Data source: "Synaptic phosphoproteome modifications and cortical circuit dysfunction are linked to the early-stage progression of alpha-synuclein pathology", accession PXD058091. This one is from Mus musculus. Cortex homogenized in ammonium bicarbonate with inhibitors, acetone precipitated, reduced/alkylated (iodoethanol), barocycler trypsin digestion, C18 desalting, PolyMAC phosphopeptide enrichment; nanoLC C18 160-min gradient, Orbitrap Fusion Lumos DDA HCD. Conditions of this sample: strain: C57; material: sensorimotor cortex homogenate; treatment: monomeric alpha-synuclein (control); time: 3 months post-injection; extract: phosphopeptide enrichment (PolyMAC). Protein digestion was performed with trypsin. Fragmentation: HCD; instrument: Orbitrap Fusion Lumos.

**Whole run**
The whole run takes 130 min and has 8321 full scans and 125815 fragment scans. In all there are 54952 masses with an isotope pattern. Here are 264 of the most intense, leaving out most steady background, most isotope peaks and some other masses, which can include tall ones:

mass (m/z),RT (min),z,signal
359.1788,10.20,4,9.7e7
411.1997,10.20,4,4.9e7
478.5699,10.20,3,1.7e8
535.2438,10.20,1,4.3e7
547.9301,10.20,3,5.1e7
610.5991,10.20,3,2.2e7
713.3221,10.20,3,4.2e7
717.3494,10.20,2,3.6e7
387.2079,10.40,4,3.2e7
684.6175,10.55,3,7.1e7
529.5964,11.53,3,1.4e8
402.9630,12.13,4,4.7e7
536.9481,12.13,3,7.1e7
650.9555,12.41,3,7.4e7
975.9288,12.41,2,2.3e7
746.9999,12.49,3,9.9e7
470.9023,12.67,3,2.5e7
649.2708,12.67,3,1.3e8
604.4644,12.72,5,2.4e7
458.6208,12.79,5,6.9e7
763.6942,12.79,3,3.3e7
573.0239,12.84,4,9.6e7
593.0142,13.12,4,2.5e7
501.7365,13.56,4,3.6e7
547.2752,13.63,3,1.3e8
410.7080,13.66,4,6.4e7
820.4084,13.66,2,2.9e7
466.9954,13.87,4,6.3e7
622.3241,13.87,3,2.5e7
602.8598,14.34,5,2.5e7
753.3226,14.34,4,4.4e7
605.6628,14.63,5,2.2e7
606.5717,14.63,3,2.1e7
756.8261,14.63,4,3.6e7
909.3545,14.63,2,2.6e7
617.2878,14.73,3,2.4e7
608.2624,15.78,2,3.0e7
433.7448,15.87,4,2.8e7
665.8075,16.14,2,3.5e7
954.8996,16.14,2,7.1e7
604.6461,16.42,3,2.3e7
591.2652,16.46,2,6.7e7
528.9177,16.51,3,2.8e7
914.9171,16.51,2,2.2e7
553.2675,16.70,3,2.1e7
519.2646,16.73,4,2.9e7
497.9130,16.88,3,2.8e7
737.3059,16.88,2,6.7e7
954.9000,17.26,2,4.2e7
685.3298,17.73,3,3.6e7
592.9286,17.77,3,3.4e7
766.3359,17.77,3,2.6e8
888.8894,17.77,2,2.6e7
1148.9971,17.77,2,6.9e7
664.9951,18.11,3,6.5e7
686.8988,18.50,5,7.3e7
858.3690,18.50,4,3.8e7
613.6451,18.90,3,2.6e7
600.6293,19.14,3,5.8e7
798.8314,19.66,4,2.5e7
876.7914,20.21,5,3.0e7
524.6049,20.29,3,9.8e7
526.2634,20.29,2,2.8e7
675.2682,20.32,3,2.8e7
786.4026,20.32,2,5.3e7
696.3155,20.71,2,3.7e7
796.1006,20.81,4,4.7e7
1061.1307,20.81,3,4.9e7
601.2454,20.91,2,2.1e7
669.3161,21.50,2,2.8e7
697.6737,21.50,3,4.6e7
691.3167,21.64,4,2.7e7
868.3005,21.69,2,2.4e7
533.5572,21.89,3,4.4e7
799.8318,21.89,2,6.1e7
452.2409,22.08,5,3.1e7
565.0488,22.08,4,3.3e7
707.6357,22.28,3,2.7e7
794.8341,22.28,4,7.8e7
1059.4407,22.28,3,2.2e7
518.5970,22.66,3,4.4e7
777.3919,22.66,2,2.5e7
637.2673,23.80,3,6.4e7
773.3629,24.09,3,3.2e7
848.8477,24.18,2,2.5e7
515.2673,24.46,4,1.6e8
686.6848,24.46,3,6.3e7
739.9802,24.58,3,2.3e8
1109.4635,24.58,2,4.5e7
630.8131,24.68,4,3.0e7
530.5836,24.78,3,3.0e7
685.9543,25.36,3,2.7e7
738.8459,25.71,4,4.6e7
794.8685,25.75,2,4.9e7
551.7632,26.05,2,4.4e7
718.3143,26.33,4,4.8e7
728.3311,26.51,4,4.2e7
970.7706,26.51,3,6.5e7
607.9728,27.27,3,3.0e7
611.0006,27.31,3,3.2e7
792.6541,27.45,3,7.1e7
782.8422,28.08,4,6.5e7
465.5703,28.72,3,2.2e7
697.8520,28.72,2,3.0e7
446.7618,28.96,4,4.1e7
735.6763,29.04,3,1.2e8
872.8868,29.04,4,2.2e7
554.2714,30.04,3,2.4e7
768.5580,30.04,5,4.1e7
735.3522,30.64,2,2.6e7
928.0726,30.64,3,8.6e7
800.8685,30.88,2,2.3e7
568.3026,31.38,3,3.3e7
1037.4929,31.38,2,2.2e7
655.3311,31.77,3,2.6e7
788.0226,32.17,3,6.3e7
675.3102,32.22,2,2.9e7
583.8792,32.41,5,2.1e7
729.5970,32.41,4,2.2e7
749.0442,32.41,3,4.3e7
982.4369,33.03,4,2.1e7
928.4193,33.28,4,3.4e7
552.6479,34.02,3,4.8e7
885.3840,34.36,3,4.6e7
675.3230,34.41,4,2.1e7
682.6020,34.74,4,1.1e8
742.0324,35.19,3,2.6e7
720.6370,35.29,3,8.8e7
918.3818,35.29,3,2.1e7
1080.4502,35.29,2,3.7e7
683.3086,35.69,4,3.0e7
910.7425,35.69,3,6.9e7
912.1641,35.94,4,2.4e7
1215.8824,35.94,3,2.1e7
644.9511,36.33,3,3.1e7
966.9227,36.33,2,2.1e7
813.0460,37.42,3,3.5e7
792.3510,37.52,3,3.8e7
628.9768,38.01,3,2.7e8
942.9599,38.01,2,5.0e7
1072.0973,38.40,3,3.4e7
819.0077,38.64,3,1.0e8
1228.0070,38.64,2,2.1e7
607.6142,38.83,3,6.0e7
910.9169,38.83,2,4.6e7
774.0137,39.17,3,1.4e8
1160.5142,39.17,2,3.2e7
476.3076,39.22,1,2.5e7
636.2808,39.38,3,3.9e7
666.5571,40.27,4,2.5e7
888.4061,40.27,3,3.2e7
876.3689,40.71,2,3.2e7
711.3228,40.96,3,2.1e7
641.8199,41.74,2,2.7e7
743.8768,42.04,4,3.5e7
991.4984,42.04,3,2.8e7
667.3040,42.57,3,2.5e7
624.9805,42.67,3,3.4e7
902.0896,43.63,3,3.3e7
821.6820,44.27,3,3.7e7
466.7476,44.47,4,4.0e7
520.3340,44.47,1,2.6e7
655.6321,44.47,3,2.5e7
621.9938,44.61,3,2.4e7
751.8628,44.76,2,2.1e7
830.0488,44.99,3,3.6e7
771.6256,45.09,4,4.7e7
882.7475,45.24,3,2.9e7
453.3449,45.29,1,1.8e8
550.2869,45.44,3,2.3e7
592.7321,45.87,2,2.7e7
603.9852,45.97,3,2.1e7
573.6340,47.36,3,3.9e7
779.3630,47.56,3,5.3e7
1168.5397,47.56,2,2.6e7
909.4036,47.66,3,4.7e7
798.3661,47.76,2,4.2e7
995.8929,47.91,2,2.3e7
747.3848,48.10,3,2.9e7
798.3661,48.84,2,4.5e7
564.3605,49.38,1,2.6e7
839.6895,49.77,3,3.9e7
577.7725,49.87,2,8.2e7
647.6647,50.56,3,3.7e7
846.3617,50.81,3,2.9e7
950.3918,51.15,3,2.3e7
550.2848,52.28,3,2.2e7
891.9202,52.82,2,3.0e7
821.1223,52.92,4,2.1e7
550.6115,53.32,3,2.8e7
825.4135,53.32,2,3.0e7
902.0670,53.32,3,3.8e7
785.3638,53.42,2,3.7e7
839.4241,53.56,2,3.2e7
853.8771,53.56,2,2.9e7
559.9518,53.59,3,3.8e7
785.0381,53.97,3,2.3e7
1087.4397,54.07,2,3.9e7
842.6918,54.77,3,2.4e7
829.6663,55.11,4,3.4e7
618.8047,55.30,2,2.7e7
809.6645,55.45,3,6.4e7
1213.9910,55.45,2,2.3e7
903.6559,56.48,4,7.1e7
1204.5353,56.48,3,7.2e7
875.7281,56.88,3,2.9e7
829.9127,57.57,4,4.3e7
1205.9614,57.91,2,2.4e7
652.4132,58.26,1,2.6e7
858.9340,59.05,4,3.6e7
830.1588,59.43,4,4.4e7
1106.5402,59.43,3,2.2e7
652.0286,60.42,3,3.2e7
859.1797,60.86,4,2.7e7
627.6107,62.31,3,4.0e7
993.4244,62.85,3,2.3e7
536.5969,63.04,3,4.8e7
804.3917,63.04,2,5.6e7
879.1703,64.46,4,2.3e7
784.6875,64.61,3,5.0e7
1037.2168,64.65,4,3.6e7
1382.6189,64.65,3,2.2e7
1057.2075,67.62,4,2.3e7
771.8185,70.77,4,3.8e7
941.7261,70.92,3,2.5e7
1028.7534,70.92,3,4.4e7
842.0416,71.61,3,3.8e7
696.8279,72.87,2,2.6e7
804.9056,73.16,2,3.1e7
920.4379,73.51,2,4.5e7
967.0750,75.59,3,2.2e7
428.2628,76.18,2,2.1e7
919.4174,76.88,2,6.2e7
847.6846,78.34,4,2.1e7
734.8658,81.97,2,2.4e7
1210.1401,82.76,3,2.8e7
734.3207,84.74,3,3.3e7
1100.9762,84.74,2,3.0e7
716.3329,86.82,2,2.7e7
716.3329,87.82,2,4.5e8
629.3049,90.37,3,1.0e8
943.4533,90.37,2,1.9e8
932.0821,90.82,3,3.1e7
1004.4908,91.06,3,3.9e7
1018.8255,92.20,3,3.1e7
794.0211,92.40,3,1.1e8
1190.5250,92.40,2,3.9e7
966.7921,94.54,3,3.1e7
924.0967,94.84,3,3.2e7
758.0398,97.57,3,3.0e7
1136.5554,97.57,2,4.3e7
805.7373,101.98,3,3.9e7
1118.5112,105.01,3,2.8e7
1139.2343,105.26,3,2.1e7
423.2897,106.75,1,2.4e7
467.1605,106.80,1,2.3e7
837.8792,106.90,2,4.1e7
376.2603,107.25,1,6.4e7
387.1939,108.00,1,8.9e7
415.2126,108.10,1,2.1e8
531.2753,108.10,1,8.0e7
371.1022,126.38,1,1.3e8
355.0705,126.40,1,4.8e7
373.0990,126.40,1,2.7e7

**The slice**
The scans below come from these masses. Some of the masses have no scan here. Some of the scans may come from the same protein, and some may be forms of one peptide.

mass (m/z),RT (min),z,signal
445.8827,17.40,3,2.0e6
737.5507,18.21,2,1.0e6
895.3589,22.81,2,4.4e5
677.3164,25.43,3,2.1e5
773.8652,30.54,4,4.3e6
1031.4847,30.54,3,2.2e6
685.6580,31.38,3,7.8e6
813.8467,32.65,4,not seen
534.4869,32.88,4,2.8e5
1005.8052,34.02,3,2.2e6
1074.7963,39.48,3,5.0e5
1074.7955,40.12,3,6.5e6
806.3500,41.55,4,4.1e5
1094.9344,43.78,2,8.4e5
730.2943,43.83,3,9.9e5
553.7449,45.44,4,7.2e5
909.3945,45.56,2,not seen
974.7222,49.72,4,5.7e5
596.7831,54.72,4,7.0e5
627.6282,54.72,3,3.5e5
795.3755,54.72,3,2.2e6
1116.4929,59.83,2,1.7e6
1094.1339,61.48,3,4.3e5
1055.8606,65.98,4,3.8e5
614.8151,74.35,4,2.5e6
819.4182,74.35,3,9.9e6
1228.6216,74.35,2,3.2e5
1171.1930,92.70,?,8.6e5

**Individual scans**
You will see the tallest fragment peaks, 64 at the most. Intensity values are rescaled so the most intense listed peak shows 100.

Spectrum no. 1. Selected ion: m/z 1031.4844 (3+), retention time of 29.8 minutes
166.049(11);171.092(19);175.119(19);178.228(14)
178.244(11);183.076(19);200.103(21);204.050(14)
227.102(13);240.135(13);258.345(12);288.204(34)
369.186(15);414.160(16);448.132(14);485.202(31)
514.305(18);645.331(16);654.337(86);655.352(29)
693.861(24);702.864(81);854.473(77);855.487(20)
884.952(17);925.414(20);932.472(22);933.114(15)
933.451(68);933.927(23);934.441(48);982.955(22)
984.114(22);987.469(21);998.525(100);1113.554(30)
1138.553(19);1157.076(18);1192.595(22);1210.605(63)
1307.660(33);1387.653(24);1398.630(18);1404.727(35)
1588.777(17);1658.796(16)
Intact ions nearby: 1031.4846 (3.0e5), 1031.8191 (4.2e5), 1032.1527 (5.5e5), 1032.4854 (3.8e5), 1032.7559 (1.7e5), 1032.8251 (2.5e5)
Ion assignments: {"175.119": "y1", "288.204": "y2", "514.305": "y4", "854.473": "y8", "998.525": "y10", "1113.554": "y11", "1210.605": "y12", "1307.660": "y13", "654.337": "y13(2+)", "1404.727": "y14", "702.864": "y14(2+)", "1588.777": "y16", "1398.630": "y27(2+)", "200.103": "b2", "1192.595": "y12-H2O", "645.331": "y13-H2O(2+)", "693.861": "y14-H2O(2+)", "933.451": "y18-H2O(2+)", "933.927": "y18-NH3(2+)", "183.076": "b2-NH3", "227.102": "internal-PE", "240.135": "internal-PAA", "414.160": "internal-PSDN", "485.202": "internal-PSDNA"}
Best candidate: AQPSDNAPEKGNKS[+79.9663]PSPPPDGSPAATPEIR
How sure: 60%
Alternative assignments: AQPSDNAPEKGNKSPS[+79.9663]PPPDGSPAATPEIR, probability 20%; AQPS[+79.9663]DNAPEKGNKSPSPPPDGSPAATPEIR, probability 5%
The site of the modification is ambiguous.
From: Myc box-dependent-interacting protein 1 (Bin1, O08539)

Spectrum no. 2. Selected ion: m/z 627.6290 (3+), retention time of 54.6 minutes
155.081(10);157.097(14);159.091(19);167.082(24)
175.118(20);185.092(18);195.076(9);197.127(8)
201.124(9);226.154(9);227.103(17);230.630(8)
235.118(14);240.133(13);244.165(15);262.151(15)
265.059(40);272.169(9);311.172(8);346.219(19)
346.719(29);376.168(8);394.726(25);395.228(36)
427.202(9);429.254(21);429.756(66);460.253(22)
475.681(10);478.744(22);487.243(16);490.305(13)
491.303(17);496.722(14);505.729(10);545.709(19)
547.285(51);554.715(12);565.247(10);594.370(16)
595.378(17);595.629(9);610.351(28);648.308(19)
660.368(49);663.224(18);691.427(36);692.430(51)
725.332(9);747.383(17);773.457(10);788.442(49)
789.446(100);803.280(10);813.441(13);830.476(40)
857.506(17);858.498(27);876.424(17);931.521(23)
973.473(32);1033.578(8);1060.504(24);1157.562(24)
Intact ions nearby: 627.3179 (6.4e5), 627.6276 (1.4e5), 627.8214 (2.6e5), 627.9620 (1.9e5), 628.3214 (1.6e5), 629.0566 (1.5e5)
Ion assignments: {"175.118": "y1", "460.253": "y4", "230.630": "y4(2+)", "547.285": "y5", "660.368": "y6", "773.457": "y7", "830.476": "y8", "931.521": "y9", "663.224": "b5", "475.681": "b7(2+)", "554.715": "b9(2+)", "813.441": "y8-NH3", "565.247": "b5-H3PO4", "376.168": "b6-H3PO4(2+)", "505.729": "b9-H3PO4(2+)", "545.709": "b9-H2O(2+)", "159.091": "W immonium"}
Best candidate: RS[+79.9663]SHDWTTGLLSPSTR
How sure: 50%
Alternative assignments: RSS[+79.9663]HDWTTGLLSPSTR, probability 50%
The site of the modification is ambiguous.
From: A-kinase anchor protein SPHKAP (Sphkap, Q6NSW3)

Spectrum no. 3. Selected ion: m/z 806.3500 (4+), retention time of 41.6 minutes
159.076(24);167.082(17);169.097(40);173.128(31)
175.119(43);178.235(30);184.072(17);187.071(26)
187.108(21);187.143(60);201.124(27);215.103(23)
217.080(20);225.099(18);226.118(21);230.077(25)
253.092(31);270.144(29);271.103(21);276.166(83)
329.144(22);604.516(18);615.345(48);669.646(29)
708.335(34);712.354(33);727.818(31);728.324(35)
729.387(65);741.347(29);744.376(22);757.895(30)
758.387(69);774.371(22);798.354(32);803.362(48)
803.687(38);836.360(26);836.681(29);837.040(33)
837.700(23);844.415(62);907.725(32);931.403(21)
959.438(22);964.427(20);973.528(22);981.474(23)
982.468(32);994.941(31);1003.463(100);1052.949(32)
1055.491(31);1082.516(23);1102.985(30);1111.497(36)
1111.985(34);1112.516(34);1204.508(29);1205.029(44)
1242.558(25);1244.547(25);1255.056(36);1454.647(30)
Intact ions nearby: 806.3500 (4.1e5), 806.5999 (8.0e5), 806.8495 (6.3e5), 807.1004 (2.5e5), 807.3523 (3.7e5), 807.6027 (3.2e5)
Ion assignments: {"175.119": "y1", "276.166": "y2", "615.345": "y5", "729.387": "y6", "844.415": "y7", "981.474": "y8", "1082.516": "y9", "1242.558": "y10", "1454.647": "y12", "727.818": "y12(2+)", "215.103": "b2", "329.144": "b3", "774.371": "b8", "712.354": "y6-NH3", "1003.463": "y17-H3PO4(2+)", "1111.497": "y19-H3PO4(2+)", "1255.056": "y22-H3PO4(2+)", "187.108": "a2", "728.324": "y12(2+) M+1"}
Best candidate: VDNSSLTGESEPQTRS[+79.9663]PDC[+57.0215]THDNPLETR
How sure: 80%
Alternative assignments: VDNSSLTGESEPQT[+79.9663]RSPDC[+57.0215]THDNPLETR, probability 15%
The site of the modification is ambiguous.
From: Sodium/potassium-transporting ATPase subunit alpha-3 (Atp1a3, Q6PIC6)

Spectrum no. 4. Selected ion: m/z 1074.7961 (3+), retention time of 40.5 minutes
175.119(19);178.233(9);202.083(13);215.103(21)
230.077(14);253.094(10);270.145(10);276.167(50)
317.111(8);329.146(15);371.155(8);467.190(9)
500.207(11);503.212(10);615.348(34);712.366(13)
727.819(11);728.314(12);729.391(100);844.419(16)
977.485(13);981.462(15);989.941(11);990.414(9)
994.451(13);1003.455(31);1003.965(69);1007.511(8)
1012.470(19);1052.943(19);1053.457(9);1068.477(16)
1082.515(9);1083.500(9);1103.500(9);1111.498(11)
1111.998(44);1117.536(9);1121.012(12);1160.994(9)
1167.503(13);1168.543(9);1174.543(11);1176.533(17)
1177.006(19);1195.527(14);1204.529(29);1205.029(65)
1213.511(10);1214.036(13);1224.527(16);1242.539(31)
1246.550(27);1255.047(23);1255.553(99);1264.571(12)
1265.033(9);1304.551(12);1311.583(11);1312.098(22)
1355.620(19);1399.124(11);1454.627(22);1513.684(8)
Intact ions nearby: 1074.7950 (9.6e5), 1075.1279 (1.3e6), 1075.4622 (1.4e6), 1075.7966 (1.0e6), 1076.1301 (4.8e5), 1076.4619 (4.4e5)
Ion assignments: {"175.119": "y1", "276.167": "y2", "615.348": "y5", "729.391": "y6", "844.419": "y7", "981.462": "y8", "1082.515": "y9", "1242.539": "y10", "1454.627": "y12", "727.819": "y12(2+)", "215.103": "b2", "329.146": "b3", "503.212": "b5", "712.366": "y6-NH3", "1224.527": "y10-H2O", "1003.455": "y17-H3PO4(2+)", "1111.498": "y19-H3PO4(2+)", "1204.529": "y21-H3PO4(2+)", "1255.047": "y22-H3PO4(2+)", "1311.583": "y23-H3PO4(2+)", "202.083": "internal-NS", "230.077": "internal-DN", "253.094": "internal-HD", "317.111": "internal-DNS", "728.314": "y12(2+) M+1", "1003.965": "y17-H3PO4(2+) M+1", "1205.029": "y21-H3PO4(2+) M+1"}
Best candidate: VDNSSLTGESEPQTRS[+79.9663]PDC[+57.0215]THDNPLETR
How sure: 70%
Alternative assignments: VDNSSLTGES[+79.9663]EPQTRSPDC[+57.0215]THDNPLETR, probability 25%
The site of the modification is ambiguous.
From: Sodium/potassium-transporting ATPase subunit alpha-3 (Atp1a3, Q6PIC6)

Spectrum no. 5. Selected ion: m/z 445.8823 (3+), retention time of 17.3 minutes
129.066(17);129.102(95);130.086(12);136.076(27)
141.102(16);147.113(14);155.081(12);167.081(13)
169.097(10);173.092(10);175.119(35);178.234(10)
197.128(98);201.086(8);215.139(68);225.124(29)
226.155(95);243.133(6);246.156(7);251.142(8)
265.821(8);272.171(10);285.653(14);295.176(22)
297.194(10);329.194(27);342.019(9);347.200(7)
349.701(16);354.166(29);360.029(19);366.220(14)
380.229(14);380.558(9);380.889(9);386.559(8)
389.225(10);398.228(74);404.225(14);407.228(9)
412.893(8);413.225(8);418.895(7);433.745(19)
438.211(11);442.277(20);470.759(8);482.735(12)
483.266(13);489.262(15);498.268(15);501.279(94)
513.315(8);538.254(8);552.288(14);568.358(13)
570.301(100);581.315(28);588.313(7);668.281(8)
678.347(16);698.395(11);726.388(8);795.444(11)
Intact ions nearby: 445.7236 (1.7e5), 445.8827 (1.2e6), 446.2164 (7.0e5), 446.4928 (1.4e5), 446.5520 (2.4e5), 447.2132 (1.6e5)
Ion assignments: {"175.119": "y1", "246.156": "y2", "347.200": "y3", "404.225": "y4", "501.279": "y5", "251.142": "y5(2+)", "668.281": "y6", "482.735": "y9(2+)", "243.133": "b2", "329.194": "y3-H2O", "483.266": "y5-H2O", "570.301": "y6-H3PO4", "285.653": "y6-H3PO4(2+)", "698.395": "y7-H3PO4", "349.701": "y7-H3PO4(2+)", "795.444": "y8-H3PO4", "398.228": "y8-H3PO4(2+)", "438.211": "y8-H2O(2+)", "433.745": "y9-H3PO4(2+)", "498.268": "y10-H3PO4(2+)", "538.254": "y10-H2O(2+)", "225.124": "b2-H2O", "354.166": "b3-H2O", "215.139": "a2", "413.225": "prec-H3PO4(3+)", "141.102": "internal-AP-CO", "155.081": "internal-PG", "169.097": "internal-AP", "173.092": "internal-TA", "201.086": "internal-EA", "226.155": "internal-PK", "297.194": "internal-APK"}
Best candidate: EIEAPKS[+79.9663]PGTAR
How sure: 99%
From: Synaptojanin-1 (Synj1, Q8CHC4)

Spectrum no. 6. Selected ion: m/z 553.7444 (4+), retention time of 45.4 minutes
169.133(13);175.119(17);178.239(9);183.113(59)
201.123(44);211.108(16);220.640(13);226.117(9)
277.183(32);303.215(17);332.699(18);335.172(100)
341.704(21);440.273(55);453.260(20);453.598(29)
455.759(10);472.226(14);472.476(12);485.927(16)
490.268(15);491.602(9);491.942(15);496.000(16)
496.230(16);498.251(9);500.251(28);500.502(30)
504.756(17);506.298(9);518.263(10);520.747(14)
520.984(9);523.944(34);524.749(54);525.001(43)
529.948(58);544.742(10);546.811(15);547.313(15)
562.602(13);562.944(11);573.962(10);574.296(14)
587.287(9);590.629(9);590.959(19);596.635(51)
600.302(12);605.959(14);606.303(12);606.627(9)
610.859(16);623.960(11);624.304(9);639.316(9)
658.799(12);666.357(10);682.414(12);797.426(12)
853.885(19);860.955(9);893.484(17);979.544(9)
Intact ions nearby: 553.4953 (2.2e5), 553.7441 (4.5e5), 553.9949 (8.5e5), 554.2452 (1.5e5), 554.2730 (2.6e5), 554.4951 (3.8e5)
Ion assignments: {"303.215": "y2", "440.273": "y3", "220.640": "y3(2+)", "277.183": "y4(2+)", "341.704": "y5(2+)", "797.426": "y6", "455.759": "y7(2+)", "485.927": "y11(3+)", "562.602": "y13(3+)", "332.699": "y5-H2O(2+)", "893.484": "y7-NH3", "979.544": "y8-H3PO4", "490.268": "y8-H3PO4(2+)", "546.811": "y9-H3PO4(2+)", "587.287": "y9-NH3(2+)", "610.859": "y10-H3PO4(2+)", "211.108": "b2-H2O", "201.123": "a2", "547.313": "y9-H3PO4(2+) M+1"}
Best candidate: EVS[+79.9663]MDDHKLS[+79.9663]LDELHRK
How sure: 99%
From: Sodium/potassium-transporting ATPase subunit alpha-1 (Atp1a1, Q8VDN2)

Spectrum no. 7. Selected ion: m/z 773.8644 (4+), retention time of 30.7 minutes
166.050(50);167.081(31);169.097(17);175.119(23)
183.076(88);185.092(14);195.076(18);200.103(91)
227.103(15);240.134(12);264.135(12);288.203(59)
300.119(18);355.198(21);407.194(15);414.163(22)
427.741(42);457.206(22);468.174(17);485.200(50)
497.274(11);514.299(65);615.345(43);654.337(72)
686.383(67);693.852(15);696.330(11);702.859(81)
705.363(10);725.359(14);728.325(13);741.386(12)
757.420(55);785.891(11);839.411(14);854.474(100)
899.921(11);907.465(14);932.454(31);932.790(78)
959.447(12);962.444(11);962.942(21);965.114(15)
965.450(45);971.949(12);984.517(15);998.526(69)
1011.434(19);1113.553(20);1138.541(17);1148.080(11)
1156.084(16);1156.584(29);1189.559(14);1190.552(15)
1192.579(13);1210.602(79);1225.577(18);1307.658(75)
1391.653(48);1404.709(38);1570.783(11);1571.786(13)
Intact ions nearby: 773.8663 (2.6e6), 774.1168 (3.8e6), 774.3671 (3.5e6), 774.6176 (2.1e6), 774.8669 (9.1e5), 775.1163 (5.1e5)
Ion assignments: {"175.119": "y1", "288.203": "y2", "514.299": "y4", "615.345": "y5", "686.383": "y6", "757.420": "y7", "854.474": "y8", "427.741": "y8(2+)", "998.526": "y10", "1113.553": "y11", "1210.602": "y12", "1307.658": "y13", "654.337": "y13(2+)", "1404.709": "y14", "702.859": "y14(2+)", "965.114": "y28(3+)", "200.103": "b2", "497.274": "y4-NH3", "693.852": "y14-H2O(2+)", "1570.783": "y16-H3PO4", "785.891": "y16-H3PO4(2+)", "1156.084": "y23-H3PO4(2+)", "183.076": "b2-NH3", "1190.552": "b25-H3PO4(2+)", "167.081": "internal-PS-H2O", "169.097": "internal-AP", "185.092": "internal-PS", "227.103": "internal-PE", "240.134": "internal-PAA", "300.119": "internal-PSD", "355.198": "internal-PEK", "407.194": "internal-PPPD", "414.163": "internal-PSDN", "485.200": "internal-PSDNA", "965.450": "y28(3+) M+1", "1156.584": "y23-H3PO4(2+) M+1", "1571.786": "y16-H3PO4 M+1"}
Best candidate: AQPSDNAPEKGNKSPS[+79.9663]PPPDGSPAATPEIR
How sure: 65%
Alternative assignments: AQPSDNAPEKGNKS[+79.9663]PSPPPDGSPAATPEIR, probability 30%
The site of the modification is ambiguous.
From: Myc box-dependent-interacting protein 1 (Bin1, O08539)

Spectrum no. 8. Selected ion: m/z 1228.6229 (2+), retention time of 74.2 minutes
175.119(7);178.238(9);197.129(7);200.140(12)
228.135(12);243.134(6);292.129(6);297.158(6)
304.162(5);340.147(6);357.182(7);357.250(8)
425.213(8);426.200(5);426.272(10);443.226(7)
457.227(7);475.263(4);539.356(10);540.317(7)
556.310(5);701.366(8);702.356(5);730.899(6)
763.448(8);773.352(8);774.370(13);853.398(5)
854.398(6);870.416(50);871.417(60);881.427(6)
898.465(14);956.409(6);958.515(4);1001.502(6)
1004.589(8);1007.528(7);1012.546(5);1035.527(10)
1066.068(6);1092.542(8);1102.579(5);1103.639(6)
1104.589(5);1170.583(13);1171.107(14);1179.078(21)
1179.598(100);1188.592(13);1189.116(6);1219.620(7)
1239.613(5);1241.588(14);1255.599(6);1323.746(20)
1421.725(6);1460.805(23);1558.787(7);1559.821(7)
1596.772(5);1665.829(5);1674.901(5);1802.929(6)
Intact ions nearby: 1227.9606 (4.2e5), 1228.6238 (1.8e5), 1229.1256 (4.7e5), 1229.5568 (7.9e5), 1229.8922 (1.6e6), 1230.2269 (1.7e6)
Ion assignments: {"357.250": "y3", "1102.579": "y9", "1421.725": "y12", "1558.787": "y13", "1007.528": "y17(2+)", "228.135": "b2", "443.226": "b4", "556.310": "b5", "898.465": "b8", "1035.527": "b9", "1092.542": "b10", "1255.599": "b11", "426.272": "y4-H3PO4", "539.356": "y5-H3PO4", "763.448": "y7-H3PO4", "1004.589": "y9-H3PO4", "1323.746": "y12-H3PO4", "702.356": "y12-H2O(2+)", "1460.805": "y13-H3PO4", "730.899": "y13-H3PO4(2+)", "958.515": "y17-H3PO4(2+)", "1066.068": "y19-H3PO4(2+)", "297.158": "b3-H2O", "425.213": "b4-H2O", "426.200": "b4-NH3", "881.427": "b8-NH3", "1665.829": "b15-NH3", "1001.502": "b18-H3PO4(2+)", "200.140": "a2", "1219.620": "prec-H2O(2+)"}
Best candidate: NLSQIENVHGYVLQSHIS[+79.9663]PLK
How sure: 98%
From: Disks large homolog 2 (Dlg2, Q91XM9)

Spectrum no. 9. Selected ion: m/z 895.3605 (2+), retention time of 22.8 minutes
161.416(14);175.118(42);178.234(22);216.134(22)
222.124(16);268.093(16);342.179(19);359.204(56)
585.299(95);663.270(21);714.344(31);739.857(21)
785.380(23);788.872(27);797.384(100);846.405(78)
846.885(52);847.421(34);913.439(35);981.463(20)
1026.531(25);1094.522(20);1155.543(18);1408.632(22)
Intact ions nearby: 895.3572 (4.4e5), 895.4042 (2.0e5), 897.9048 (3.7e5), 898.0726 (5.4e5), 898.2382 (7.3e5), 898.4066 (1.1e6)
Ion assignments: {"175.118": "y1", "359.204": "y3", "585.299": "y5", "714.344": "y6", "785.380": "y7", "913.439": "y8", "1026.531": "y9", "342.179": "y3-NH3"}
Best candidate: KGS[+79.9663]S[+79.9663]DELQAEPEPSR
How sure: 99%
From: Discs large MAGUK scaffold protein 1 (Dlg1, D3Z3B8)

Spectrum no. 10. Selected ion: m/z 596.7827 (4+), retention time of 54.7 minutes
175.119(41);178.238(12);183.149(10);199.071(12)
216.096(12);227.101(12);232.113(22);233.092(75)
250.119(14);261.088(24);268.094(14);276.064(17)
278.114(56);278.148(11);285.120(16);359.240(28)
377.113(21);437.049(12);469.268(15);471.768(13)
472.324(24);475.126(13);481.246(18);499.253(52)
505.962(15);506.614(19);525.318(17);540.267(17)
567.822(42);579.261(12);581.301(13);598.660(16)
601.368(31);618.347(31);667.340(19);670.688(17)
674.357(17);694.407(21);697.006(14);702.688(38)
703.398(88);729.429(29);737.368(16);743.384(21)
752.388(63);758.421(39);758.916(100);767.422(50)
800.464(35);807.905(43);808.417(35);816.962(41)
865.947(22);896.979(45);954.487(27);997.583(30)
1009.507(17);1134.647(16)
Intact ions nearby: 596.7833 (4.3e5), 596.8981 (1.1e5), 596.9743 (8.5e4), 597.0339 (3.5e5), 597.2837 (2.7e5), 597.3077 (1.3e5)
Ion assignments: {"175.119": "y1", "359.240": "y3", "472.324": "y4", "601.368": "y5", "729.429": "y6", "800.464": "y7", "667.340": "y11(2+)", "752.388": "y13(2+)", "865.947": "y15(2+)", "278.114": "b2", "997.583": "y9-H3PO4", "1134.647": "y10-H3PO4", "567.822": "y10-H3PO4(2+)", "618.347": "y11-H3PO4(2+)", "703.398": "y13-H3PO4(2+)", "743.384": "y13-H2O(2+)", "767.422": "y14-H3PO4(2+)", "807.905": "y14-NH3(2+)", "816.962": "y15-H3PO4(2+)", "896.979": "y16-H3PO4(2+)", "954.487": "y17-H3PO4(2+)", "261.088": "b2-NH3", "250.119": "a2", "216.096": "internal-NT", "276.064": "internal-DC[+57.0215]", "377.113": "internal-TDC[+57.0215]"}
Best candidate: YNTDC[+57.0215]VQGLTHS[+79.9663]KAQEILAR
How sure: 98%
From: Sodium/potassium-transporting ATPase subunit alpha-3 (Atp1a3, Q6PIC6)

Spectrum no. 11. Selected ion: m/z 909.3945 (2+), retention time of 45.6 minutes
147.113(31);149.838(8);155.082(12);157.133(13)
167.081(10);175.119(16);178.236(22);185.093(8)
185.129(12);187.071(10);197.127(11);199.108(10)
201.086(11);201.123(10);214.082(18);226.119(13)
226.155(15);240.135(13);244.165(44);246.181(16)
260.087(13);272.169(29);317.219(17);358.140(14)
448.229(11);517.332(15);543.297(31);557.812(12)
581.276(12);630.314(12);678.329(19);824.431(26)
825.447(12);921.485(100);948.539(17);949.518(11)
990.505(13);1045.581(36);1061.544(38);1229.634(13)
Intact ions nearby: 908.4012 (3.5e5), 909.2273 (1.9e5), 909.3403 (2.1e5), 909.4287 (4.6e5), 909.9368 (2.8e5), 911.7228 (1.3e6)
Ion assignments: {"147.113": "y1", "246.181": "y2", "317.219": "y3", "517.332": "y5", "948.539": "y10", "1045.581": "y11", "557.812": "y12-H3PO4(2+)", "1229.634": "y13-H3PO4", "214.082": "b3-H2O", "260.087": "internal-SGD"}
Best candidate: GSSGDSDS[+79.9663]PGSSSLSLAVK
How sure: 85%
From: SH3 and PX domain-containing protein 2A (Sh3pxd2a, O89032)

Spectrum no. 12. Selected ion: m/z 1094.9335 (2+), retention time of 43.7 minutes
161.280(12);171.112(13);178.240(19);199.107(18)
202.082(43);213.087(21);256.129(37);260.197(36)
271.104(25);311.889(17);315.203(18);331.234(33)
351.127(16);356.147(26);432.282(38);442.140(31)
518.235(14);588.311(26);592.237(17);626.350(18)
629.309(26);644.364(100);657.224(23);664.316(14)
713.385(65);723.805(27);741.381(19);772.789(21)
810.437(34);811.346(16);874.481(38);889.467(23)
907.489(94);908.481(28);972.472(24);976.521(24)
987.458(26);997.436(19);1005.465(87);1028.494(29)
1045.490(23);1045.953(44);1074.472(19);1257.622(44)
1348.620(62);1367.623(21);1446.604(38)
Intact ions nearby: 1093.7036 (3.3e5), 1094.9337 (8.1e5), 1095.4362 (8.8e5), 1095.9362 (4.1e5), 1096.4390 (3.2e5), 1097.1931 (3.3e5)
Ion assignments: {"260.197": "y2", "331.234": "y3", "432.282": "y4", "644.364": "y6", "1005.465": "y9", "772.789": "y13(2+)", "202.082": "b2", "626.350": "y6-H2O", "713.385": "y7-H3PO4", "810.437": "y8-H3PO4", "907.489": "y9-H3PO4", "987.458": "y9-H2O", "1446.604": "y13-H3PO4", "723.805": "y13-H3PO4(2+)", "271.104": "b3-H2O", "171.112": "internal-PT-CO", "199.107": "internal-PT", "213.087": "internal-PD", "256.129": "internal-TGP"}
Best candidate: NSSTGPTPDC[+57.0215]S[+79.9663]PPS[+79.9663]PDTALK
How sure: 99%
From: Ankyrin repeat and sterile alpha motif domain-containing protein 1B (Anks1b, Q8BIZ1)

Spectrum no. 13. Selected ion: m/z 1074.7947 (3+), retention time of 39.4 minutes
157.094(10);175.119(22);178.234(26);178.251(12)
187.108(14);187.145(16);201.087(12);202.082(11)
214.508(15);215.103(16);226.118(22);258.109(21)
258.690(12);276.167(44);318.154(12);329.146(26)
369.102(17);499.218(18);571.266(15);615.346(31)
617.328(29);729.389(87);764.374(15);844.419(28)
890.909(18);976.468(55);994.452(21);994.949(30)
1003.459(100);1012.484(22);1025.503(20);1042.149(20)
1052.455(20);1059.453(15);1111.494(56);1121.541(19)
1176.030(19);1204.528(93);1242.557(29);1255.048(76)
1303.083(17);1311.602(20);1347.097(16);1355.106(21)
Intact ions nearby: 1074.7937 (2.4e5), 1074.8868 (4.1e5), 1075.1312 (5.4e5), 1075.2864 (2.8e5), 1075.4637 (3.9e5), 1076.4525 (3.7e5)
Ion assignments: {"175.119": "y1", "276.167": "y2", "615.346": "y5", "729.389": "y6", "844.419": "y7", "1242.557": "y10", "1052.455": "y17(2+)", "215.103": "b2", "329.146": "b3", "890.909": "y15-H3PO4(2+)", "1003.459": "y17-H3PO4(2+)", "1111.494": "y19-H3PO4(2+)", "1176.030": "y20-H3PO4(2+)", "1204.528": "y21-H3PO4(2+)", "1255.048": "y22-H3PO4(2+)", "1311.602": "y23-H3PO4(2+)", "1355.106": "y24-H3PO4(2+)", "187.108": "a2", "202.082": "internal-NS", "226.118": "internal-PQ"}
Best candidate: VDNSSLTGESEPQTRS[+79.9663]PDC[+57.0215]THDNPLETR
How sure: 80%
Alternative assignments: VDNSSLTGESEPQT[+79.9663]RSPDC[+57.0215]THDNPLETR, probability 15%
The site of the modification is ambiguous.
From: Sodium/potassium-transporting ATPase subunit alpha-3 (Atp1a3, Q6PIC6)

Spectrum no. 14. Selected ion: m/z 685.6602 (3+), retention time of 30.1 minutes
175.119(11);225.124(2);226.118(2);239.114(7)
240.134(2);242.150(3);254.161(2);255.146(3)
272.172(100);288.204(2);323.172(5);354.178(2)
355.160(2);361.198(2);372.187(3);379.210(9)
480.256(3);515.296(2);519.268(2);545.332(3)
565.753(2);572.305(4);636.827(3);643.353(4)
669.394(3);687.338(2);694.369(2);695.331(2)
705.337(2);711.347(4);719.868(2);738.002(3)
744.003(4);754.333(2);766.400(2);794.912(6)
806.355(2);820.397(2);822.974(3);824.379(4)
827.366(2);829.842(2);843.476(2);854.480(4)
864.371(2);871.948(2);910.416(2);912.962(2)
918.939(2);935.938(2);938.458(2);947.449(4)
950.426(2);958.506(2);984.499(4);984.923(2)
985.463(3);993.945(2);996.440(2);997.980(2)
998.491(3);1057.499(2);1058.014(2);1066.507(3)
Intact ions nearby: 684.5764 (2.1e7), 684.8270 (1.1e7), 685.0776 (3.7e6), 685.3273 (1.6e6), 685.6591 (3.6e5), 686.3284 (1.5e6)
Ion assignments: {"175.119": "y1", "288.204": "y2", "379.210": "y7(2+)", "854.480": "y8", "794.912": "y16(2+)", "272.172": "a3", "240.134": "internal-PAA"}
Best candidate: GNKS[+79.9663]PSPPPDGSPAATPEIR
How sure: 45%
Alternative assignments: GNKSPSPPPDGS[+79.9663]PAATPEIR, probability 25%; GNKSPS[+79.9663]PPPDGSPAATPEIR, probability 15%
The site of the modification is ambiguous.
From: Myc box-dependent-interacting protein 1 (Bin1, O08539)

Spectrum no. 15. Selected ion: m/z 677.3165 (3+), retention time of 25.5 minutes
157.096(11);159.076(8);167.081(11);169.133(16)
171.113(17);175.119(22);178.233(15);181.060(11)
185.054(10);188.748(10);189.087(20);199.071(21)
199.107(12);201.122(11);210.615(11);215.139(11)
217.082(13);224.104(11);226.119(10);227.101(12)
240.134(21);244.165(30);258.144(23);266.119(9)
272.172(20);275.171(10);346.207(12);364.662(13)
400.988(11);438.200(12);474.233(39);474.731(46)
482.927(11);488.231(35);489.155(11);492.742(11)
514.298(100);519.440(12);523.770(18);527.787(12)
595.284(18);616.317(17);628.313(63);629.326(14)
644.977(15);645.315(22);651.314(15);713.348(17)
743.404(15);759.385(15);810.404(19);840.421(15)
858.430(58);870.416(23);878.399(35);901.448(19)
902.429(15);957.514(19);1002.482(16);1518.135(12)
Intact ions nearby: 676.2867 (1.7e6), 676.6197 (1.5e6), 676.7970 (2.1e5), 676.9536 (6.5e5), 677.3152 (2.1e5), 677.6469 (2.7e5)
Ion assignments: {"275.171": "y2", "346.207": "y3", "514.298": "y5", "743.404": "y7", "858.430": "y8", "199.107": "b2", "258.144": "y2-NH3", "840.421": "y8-H2O", "878.399": "b10-H3PO4", "171.113": "a2", "240.134": "internal-PAA"}
Best candidate: TPGPPSSQGS[+79.9663]PVDTQPAAQK
How sure: 50%
Alternative assignments: TPGPPSS[+79.9663]QGSPVDTQPAAQK, probability 15%; TPGPPS[+79.9663]SQGSPVDTQPAAQK, probability 15%; T[+79.9663]PGPPSSQGSPVDTQPAAQK, probability 5%
The site of the modification is ambiguous.
From: Synaptojanin-1 (Synj1, Q8CHC4)

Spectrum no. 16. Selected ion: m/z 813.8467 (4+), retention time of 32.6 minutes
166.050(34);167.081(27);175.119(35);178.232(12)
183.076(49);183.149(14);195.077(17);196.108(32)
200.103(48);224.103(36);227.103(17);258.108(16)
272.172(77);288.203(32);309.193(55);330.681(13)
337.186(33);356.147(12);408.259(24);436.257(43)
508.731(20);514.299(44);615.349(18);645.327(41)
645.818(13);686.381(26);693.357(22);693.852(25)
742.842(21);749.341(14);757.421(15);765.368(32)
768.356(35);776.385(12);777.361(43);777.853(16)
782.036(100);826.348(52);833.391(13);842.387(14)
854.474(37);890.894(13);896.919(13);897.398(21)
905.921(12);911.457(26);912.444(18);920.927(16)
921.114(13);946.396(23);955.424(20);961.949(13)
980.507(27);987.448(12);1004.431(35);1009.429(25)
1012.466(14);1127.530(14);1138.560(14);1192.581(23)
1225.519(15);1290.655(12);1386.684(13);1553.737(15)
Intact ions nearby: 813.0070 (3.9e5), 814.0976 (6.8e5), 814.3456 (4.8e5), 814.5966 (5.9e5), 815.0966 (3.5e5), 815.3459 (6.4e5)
Ion assignments: {"175.119": "y1", "288.203": "y2", "514.299": "y4", "615.349": "y5", "686.381": "y6", "757.421": "y7", "854.474": "y8", "742.842": "y14(2+)", "826.348": "y15(2+)", "200.103": "b2", "645.327": "y13-H3PO4(2+)", "693.852": "y14-H3PO4(2+)", "777.361": "y15-H3PO4(2+)", "183.076": "b2-NH3"}
Best candidate: AQPSDNAPEKGNKS[+79.9663]PS[+79.9663]PPPDGS[+79.9663]PAATPEIR
How sure: 65%
Alternative assignments: AQPS[+79.9663]DNAPEKGNKSPS[+79.9663]PPPDGS[+79.9663]PAATPEIR, probability 10%; AQPS[+79.9663]DNAPEKGNKS[+79.9663]PSPPPDGS[+79.9663]PAATPEIR, probability 5%
The site of the modification is ambiguous.
From: Myc box-dependent-interacting protein 1 (Bin1, O08539)

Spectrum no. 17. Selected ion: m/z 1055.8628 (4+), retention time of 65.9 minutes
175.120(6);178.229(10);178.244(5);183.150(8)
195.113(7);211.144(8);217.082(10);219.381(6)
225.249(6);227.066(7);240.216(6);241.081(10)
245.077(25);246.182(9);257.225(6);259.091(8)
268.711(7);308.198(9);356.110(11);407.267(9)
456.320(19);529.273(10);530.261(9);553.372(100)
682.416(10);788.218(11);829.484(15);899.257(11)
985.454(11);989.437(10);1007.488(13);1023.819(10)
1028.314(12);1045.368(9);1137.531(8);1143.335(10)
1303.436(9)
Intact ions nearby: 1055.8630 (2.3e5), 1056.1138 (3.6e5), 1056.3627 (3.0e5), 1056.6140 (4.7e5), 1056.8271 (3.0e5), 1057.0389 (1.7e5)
Ion assignments: {"246.182": "y2", "456.320": "y4", "553.372": "y5", "682.416": "y6", "829.484": "y7", "1028.314": "b8", "1143.335": "b9", "1045.368": "b9-H3PO4", "1303.436": "b11-H3PO4", "183.150": "internal-PI-CO", "195.113": "internal-PP", "211.144": "internal-PI", "217.082": "internal-ED-CO", "227.066": "internal-ED-H2O", "241.081": "internal-EE-H2O", "245.077": "internal-ED", "259.091": "internal-EE", "308.198": "internal-PPI", "407.267": "internal-PPIV"}
Best candidate: KEDS[+79.9663]DEDEDEEDEDDS[+79.9663]DEDEDDEEEDEFEPPIVK
How sure: 90%
From: Nucleolin (Ncl, P09405)

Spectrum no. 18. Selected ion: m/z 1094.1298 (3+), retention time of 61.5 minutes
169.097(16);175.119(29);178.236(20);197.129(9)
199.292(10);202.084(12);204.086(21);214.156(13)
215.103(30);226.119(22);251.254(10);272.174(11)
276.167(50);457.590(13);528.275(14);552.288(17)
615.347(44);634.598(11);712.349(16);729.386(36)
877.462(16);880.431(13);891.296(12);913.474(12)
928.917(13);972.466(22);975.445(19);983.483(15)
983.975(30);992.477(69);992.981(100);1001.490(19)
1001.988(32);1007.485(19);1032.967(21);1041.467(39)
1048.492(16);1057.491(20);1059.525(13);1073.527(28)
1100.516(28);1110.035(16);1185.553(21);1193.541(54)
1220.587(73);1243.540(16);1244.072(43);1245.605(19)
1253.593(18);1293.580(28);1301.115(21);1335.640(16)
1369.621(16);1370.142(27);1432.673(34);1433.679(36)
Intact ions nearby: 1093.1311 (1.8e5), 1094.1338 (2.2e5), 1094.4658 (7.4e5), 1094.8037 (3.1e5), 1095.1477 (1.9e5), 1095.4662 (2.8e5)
Ion assignments: {"175.119": "y1", "276.167": "y2", "615.347": "y5", "729.386": "y6", "972.466": "y8", "1073.527": "y9", "1220.587": "y10", "1335.640": "y11", "1432.673": "y12", "928.917": "y15(2+)", "1041.467": "y17(2+)", "215.103": "b2", "992.477": "y17-H3PO4(2+)", "1032.967": "y17-NH3(2+)", "1100.516": "y19-H3PO4(2+)", "1193.541": "y21-H3PO4(2+)", "1244.072": "y22-H3PO4(2+)", "226.119": "internal-PQ", "992.981": "y17-H3PO4(2+) M+1", "1433.679": "y12 M+1"}
Best candidate: VDNS[+79.9663]SLTGESEPQTRS[+79.9663]PDFTNENPLETR
How sure: 50%
Alternative assignments: VDNSS[+79.9663]LTGESEPQTRS[+79.9663]PDFTNENPLETR, probability 35%; VDNS[+79.9663]SLTGESEPQT[+79.9663]RSPDFTNENPLETR, probability 5%; VDNSS[+79.9663]LTGESEPQT[+79.9663]RSPDFTNENPLETR, probability 5%
The site of the modification is ambiguous.
From: Sodium/potassium-transporting ATPase subunit alpha-1 (Atp1a1, Q8VDN2)

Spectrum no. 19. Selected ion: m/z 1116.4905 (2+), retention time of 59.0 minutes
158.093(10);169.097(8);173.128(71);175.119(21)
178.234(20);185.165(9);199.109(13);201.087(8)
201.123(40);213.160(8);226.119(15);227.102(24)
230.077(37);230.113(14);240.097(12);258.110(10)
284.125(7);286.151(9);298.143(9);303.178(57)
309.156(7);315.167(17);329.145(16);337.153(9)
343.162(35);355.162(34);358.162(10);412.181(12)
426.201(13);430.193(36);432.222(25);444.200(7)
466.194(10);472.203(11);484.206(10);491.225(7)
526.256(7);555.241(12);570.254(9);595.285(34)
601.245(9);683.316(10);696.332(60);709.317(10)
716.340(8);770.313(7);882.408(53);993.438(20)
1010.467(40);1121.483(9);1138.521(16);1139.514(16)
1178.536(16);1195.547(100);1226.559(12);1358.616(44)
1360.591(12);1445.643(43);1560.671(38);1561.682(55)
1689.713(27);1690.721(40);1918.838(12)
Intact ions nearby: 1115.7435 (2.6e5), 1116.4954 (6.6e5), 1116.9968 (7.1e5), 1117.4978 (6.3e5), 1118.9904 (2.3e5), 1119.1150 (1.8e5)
Ion assignments: {"175.119": "y1", "303.178": "y2", "432.222": "y3", "595.285": "y4", "696.332": "y5", "882.408": "y6", "1010.467": "y7", "1138.521": "y8", "1195.547": "y9", "1358.616": "y10", "1445.643": "y11", "1560.671": "y12", "1689.713": "y13", "201.123": "b2", "315.167": "b3", "430.193": "b4", "158.093": "y1-NH3", "286.151": "y2-NH3", "993.438": "y7-NH3", "298.143": "b3-NH3", "412.181": "b4-H2O", "526.256": "b5-NH3", "770.313": "b7-NH3", "173.128": "a2", "230.077": "internal-ND", "230.113": "internal-EQ-CO", "240.097": "internal-EQ-H2O", "258.110": "internal-EQ", "329.145": "internal-VND", "343.162": "internal-NDL", "358.162": "internal-DLE", "472.203": "internal-NDLE", "1561.682": "y12 M+1", "1690.721": "y13 M+1"}
Best candidate: TVNDLEDSYGQQWTYEQR
How sure: 90%
From: Sodium/potassium-transporting ATPase subunit alpha-3 (Atp1a3, Q6PIC6)

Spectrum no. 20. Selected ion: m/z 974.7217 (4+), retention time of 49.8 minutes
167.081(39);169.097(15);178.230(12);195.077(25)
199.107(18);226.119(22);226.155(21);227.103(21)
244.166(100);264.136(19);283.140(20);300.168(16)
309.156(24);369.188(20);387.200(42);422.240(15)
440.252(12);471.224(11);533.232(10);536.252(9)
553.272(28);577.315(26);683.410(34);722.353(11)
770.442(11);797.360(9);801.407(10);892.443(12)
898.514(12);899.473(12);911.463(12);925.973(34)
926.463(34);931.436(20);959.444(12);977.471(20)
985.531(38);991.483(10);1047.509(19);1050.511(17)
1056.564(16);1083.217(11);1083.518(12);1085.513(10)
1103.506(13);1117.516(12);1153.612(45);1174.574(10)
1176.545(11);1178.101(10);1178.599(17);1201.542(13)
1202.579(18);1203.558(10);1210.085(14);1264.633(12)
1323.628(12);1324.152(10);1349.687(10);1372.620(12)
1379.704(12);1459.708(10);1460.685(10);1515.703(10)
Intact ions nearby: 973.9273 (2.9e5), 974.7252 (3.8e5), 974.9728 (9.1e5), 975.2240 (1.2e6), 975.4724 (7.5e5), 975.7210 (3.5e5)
Ion assignments: {"244.166": "y2", "683.410": "y7", "770.442": "y8", "985.531": "y11", "1056.564": "y12", "577.315": "y13(2+)", "1178.101": "y23(2+)", "300.168": "b3", "387.200": "b4", "977.471": "b10", "226.155": "y2-H2O", "283.140": "b3-NH3", "369.188": "b4-H2O", "553.272": "b6-H2O", "1103.506": "b12-H3PO4", "722.353": "b16-H3PO4(2+)", "1117.516": "b22-NH3(2+)", "1210.085": "b24-H3PO4(2+)", "169.097": "internal-PA", "199.107": "internal-TP", "226.119": "internal-PGA", "227.103": "internal-PE", "440.252": "internal-PGATI", "471.224": "internal-PASGAS", "1178.599": "y23(2+) M+1"}
Best candidate: GNKSPSPPPDGS[+79.9663]PAATPEIRVN[+0.9840]HEPEPASGASPGATIPK
How sure: 80%
From: Myc box-dependent-interacting protein 1 (Bin1, O08539), if the peptide is right

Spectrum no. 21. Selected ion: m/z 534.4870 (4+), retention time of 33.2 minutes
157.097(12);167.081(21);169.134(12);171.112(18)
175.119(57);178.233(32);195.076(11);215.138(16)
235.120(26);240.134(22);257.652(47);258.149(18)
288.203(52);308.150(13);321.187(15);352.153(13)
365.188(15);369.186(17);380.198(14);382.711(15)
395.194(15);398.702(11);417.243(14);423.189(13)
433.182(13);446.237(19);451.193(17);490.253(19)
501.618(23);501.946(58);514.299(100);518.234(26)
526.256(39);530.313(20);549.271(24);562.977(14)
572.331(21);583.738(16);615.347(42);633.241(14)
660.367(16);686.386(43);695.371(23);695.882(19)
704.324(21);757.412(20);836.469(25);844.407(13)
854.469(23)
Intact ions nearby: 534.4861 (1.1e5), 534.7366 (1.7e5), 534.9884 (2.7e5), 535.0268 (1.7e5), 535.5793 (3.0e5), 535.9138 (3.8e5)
Ion assignments: {"175.119": "y1", "288.203": "y2", "417.243": "y3", "514.299": "y4", "257.652": "y4(2+)", "615.347": "y5", "686.386": "y6", "757.412": "y7", "854.469": "y8", "836.469": "y8-H2O", "369.186": "b4-H3PO4", "633.241": "b6-H3PO4", "240.134": "internal-PAA"}
Best candidate: GNKS[+79.9663]PS[+79.9663]PPPDGSPAATPEIR
How sure: 75%
Alternative assignments: GNKS[+79.9663]PSPPPDGS[+79.9663]PAATPEIR, probability 20%
The site of the modification is ambiguous.
From: Myc box-dependent-interacting protein 1 (Bin1, O08539)

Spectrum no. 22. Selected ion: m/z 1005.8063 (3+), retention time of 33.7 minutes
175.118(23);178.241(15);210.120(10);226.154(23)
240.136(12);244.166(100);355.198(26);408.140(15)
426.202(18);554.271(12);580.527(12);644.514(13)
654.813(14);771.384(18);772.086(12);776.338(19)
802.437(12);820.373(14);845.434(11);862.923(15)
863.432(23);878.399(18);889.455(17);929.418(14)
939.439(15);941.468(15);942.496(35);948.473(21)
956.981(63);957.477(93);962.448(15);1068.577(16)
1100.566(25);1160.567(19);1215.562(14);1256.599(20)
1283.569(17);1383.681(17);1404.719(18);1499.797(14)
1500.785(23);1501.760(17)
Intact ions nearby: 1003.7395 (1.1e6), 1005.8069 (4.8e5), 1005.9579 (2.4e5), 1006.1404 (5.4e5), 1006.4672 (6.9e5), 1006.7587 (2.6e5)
Ion assignments: {"244.166": "y2", "802.437": "y7", "889.455": "y8", "1499.797": "y14", "1283.569": "y24(2+)", "226.154": "y2-H2O", "355.198": "y3-H2O", "878.399": "b10-H3PO4", "957.477": "b20-H3PO4(2+)", "240.136": "internal-PAA"}
Best candidate: TPGPPSSQGS[+79.9663]PVDTQPAAQKDSSQTLEPK
How sure: 35%
Alternative assignments: T[+79.9663]PGPPSSQGSPVDTQPAAQKDSSQTLEPK, probability 20%; TPGPPSSQGSPVDT[+79.9663]QPAAQKDSSQTLEPK, probability 15%; TPGPPSS[+79.9663]QGSPVDTQPAAQKDSSQTLEPK, probability 5%
The site of the modification is ambiguous.
From: Synaptojanin-1 (Synj1, Q8CHC4), if the peptide is right

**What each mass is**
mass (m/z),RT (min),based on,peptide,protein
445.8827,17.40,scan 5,EIEAPKS[+79.9663]PGTAR,Synj1
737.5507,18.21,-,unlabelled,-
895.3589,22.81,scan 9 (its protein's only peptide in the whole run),KGS[+79.9663]S[+79.9663]DELQAEPEPSR,Dlg1 (rests on one peptide)
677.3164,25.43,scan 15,TPGPPSSQGS[+79.9663]PVDTQPAAQK (site uncertain),Synj1
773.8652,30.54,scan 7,AQPSDNAPEKGNKSPS[+79.9663]PPPDGSPAATPEIR (site uncertain),Bin1
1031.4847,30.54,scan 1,AQPSDNAPEKGNKS[+79.9663]PSPPPDGSPAATPEIR (site uncertain),Bin1
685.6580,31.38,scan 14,GNKS[+79.9663]PSPPPDGSPAATPEIR (site uncertain),Bin1
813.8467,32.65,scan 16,AQPSDNAPEKGNKS[+79.9663]PS[+79.9663]PPPDGS[+79.9663]PAATPEIR (site uncertain),Bin1
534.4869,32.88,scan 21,GNKS[+79.9663]PS[+79.9663]PPPDGSPAATPEIR (site uncertain),Bin1
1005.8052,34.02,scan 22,TPGPPSSQGS[+79.9663]PVDTQPAAQKDSSQTLEPK (only a guess),"Synj1, if the peptide is right"
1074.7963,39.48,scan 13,VDNSSLTGESEPQTRS[+79.9663]PDC[+57.0215]THDNPLETR (site uncertain),Atp1a3
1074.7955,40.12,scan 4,VDNSSLTGESEPQTRS[+79.9663]PDC[+57.0215]THDNPLETR (site uncertain),Atp1a3
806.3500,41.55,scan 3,VDNSSLTGESEPQTRS[+79.9663]PDC[+57.0215]THDNPLETR (site uncertain),Atp1a3
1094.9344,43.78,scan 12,NSSTGPTPDC[+57.0215]S[+79.9663]PPS[+79.9663]PDTALK,Anks1b
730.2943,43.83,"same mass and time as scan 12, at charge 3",NSSTGPTPDC[+57.0215]S[+79.9663]PPS[+79.9663]PDTALK,Anks1b
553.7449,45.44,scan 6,EVS[+79.9663]MDDHKLS[+79.9663]LDELHRK,Atp1a1
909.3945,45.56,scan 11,GSSGDSDS[+79.9663]PGSSSLSLAVK,Sh3pxd2a
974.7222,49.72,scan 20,GNKSPSPPPDGS[+79.9663]PAATPEIRVN[+0.9840]HEPEPASGASPGATIPK (uncertain),"Bin1, if the peptide is right"
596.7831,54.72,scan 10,YNTDC[+57.0215]VQGLTHS[+79.9663]KAQEILAR,Atp1a3
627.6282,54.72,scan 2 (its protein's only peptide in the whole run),RS[+79.9663]SHDWTTGLLSPSTR (site uncertain),Sphkap (rests on one peptide)
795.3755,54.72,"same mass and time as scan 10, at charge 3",YNTDC[+57.0215]VQGLTHS[+79.9663]KAQEILAR,Atp1a3
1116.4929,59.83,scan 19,TVNDLEDSYGQQWTYEQR,Atp1a3
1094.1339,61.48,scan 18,VDNS[+79.9663]SLTGESEPQTRS[+79.9663]PDFTNENPLETR (site uncertain),Atp1a1
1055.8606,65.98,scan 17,KEDS[+79.9663]DEDEDEEDEDDS[+79.9663]DEDEDDEEEDEFEPPIVK,Ncl
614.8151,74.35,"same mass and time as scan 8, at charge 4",NLSQIENVHGYVLQSHIS[+79.9663]PLK,Dlg2
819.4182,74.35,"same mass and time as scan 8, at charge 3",NLSQIENVHGYVLQSHIS[+79.9663]PLK,Dlg2
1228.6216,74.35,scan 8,NLSQIENVHGYVLQSHIS[+79.9663]PLK,Dlg2
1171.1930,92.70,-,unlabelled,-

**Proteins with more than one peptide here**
- Scans 1, 7, 14, 16 and 21: 2 peptides of Myc box-dependent-interacting protein 1 (Bin1, O08539). These scans cover residues 283-312 of its 588 residues. Scan 20 may belong here too.
- Scans 3, 4, 10, 13 and 19: 3 peptides of Sodium/potassium-transporting ATPase subunit alpha-3 (Atp1a3, Q6PIC6). These scans cover residues 45-64, 203-230 and 884-901 of its 1013 residues.
- Scans 5 and 15: 2 peptides of Synaptojanin-1 (Synj1, Q8CHC4). These scans cover residues 1075-1094 and 1154-1165 of its 1574 residues. Scan 22 may belong here too.
- Scans 6 and 18: 2 peptides of Sodium/potassium-transporting ATPase subunit alpha-1 (Atp1a1, Q8VDN2). These scans cover residues 38-54 and 213-240 of its 1023 residues.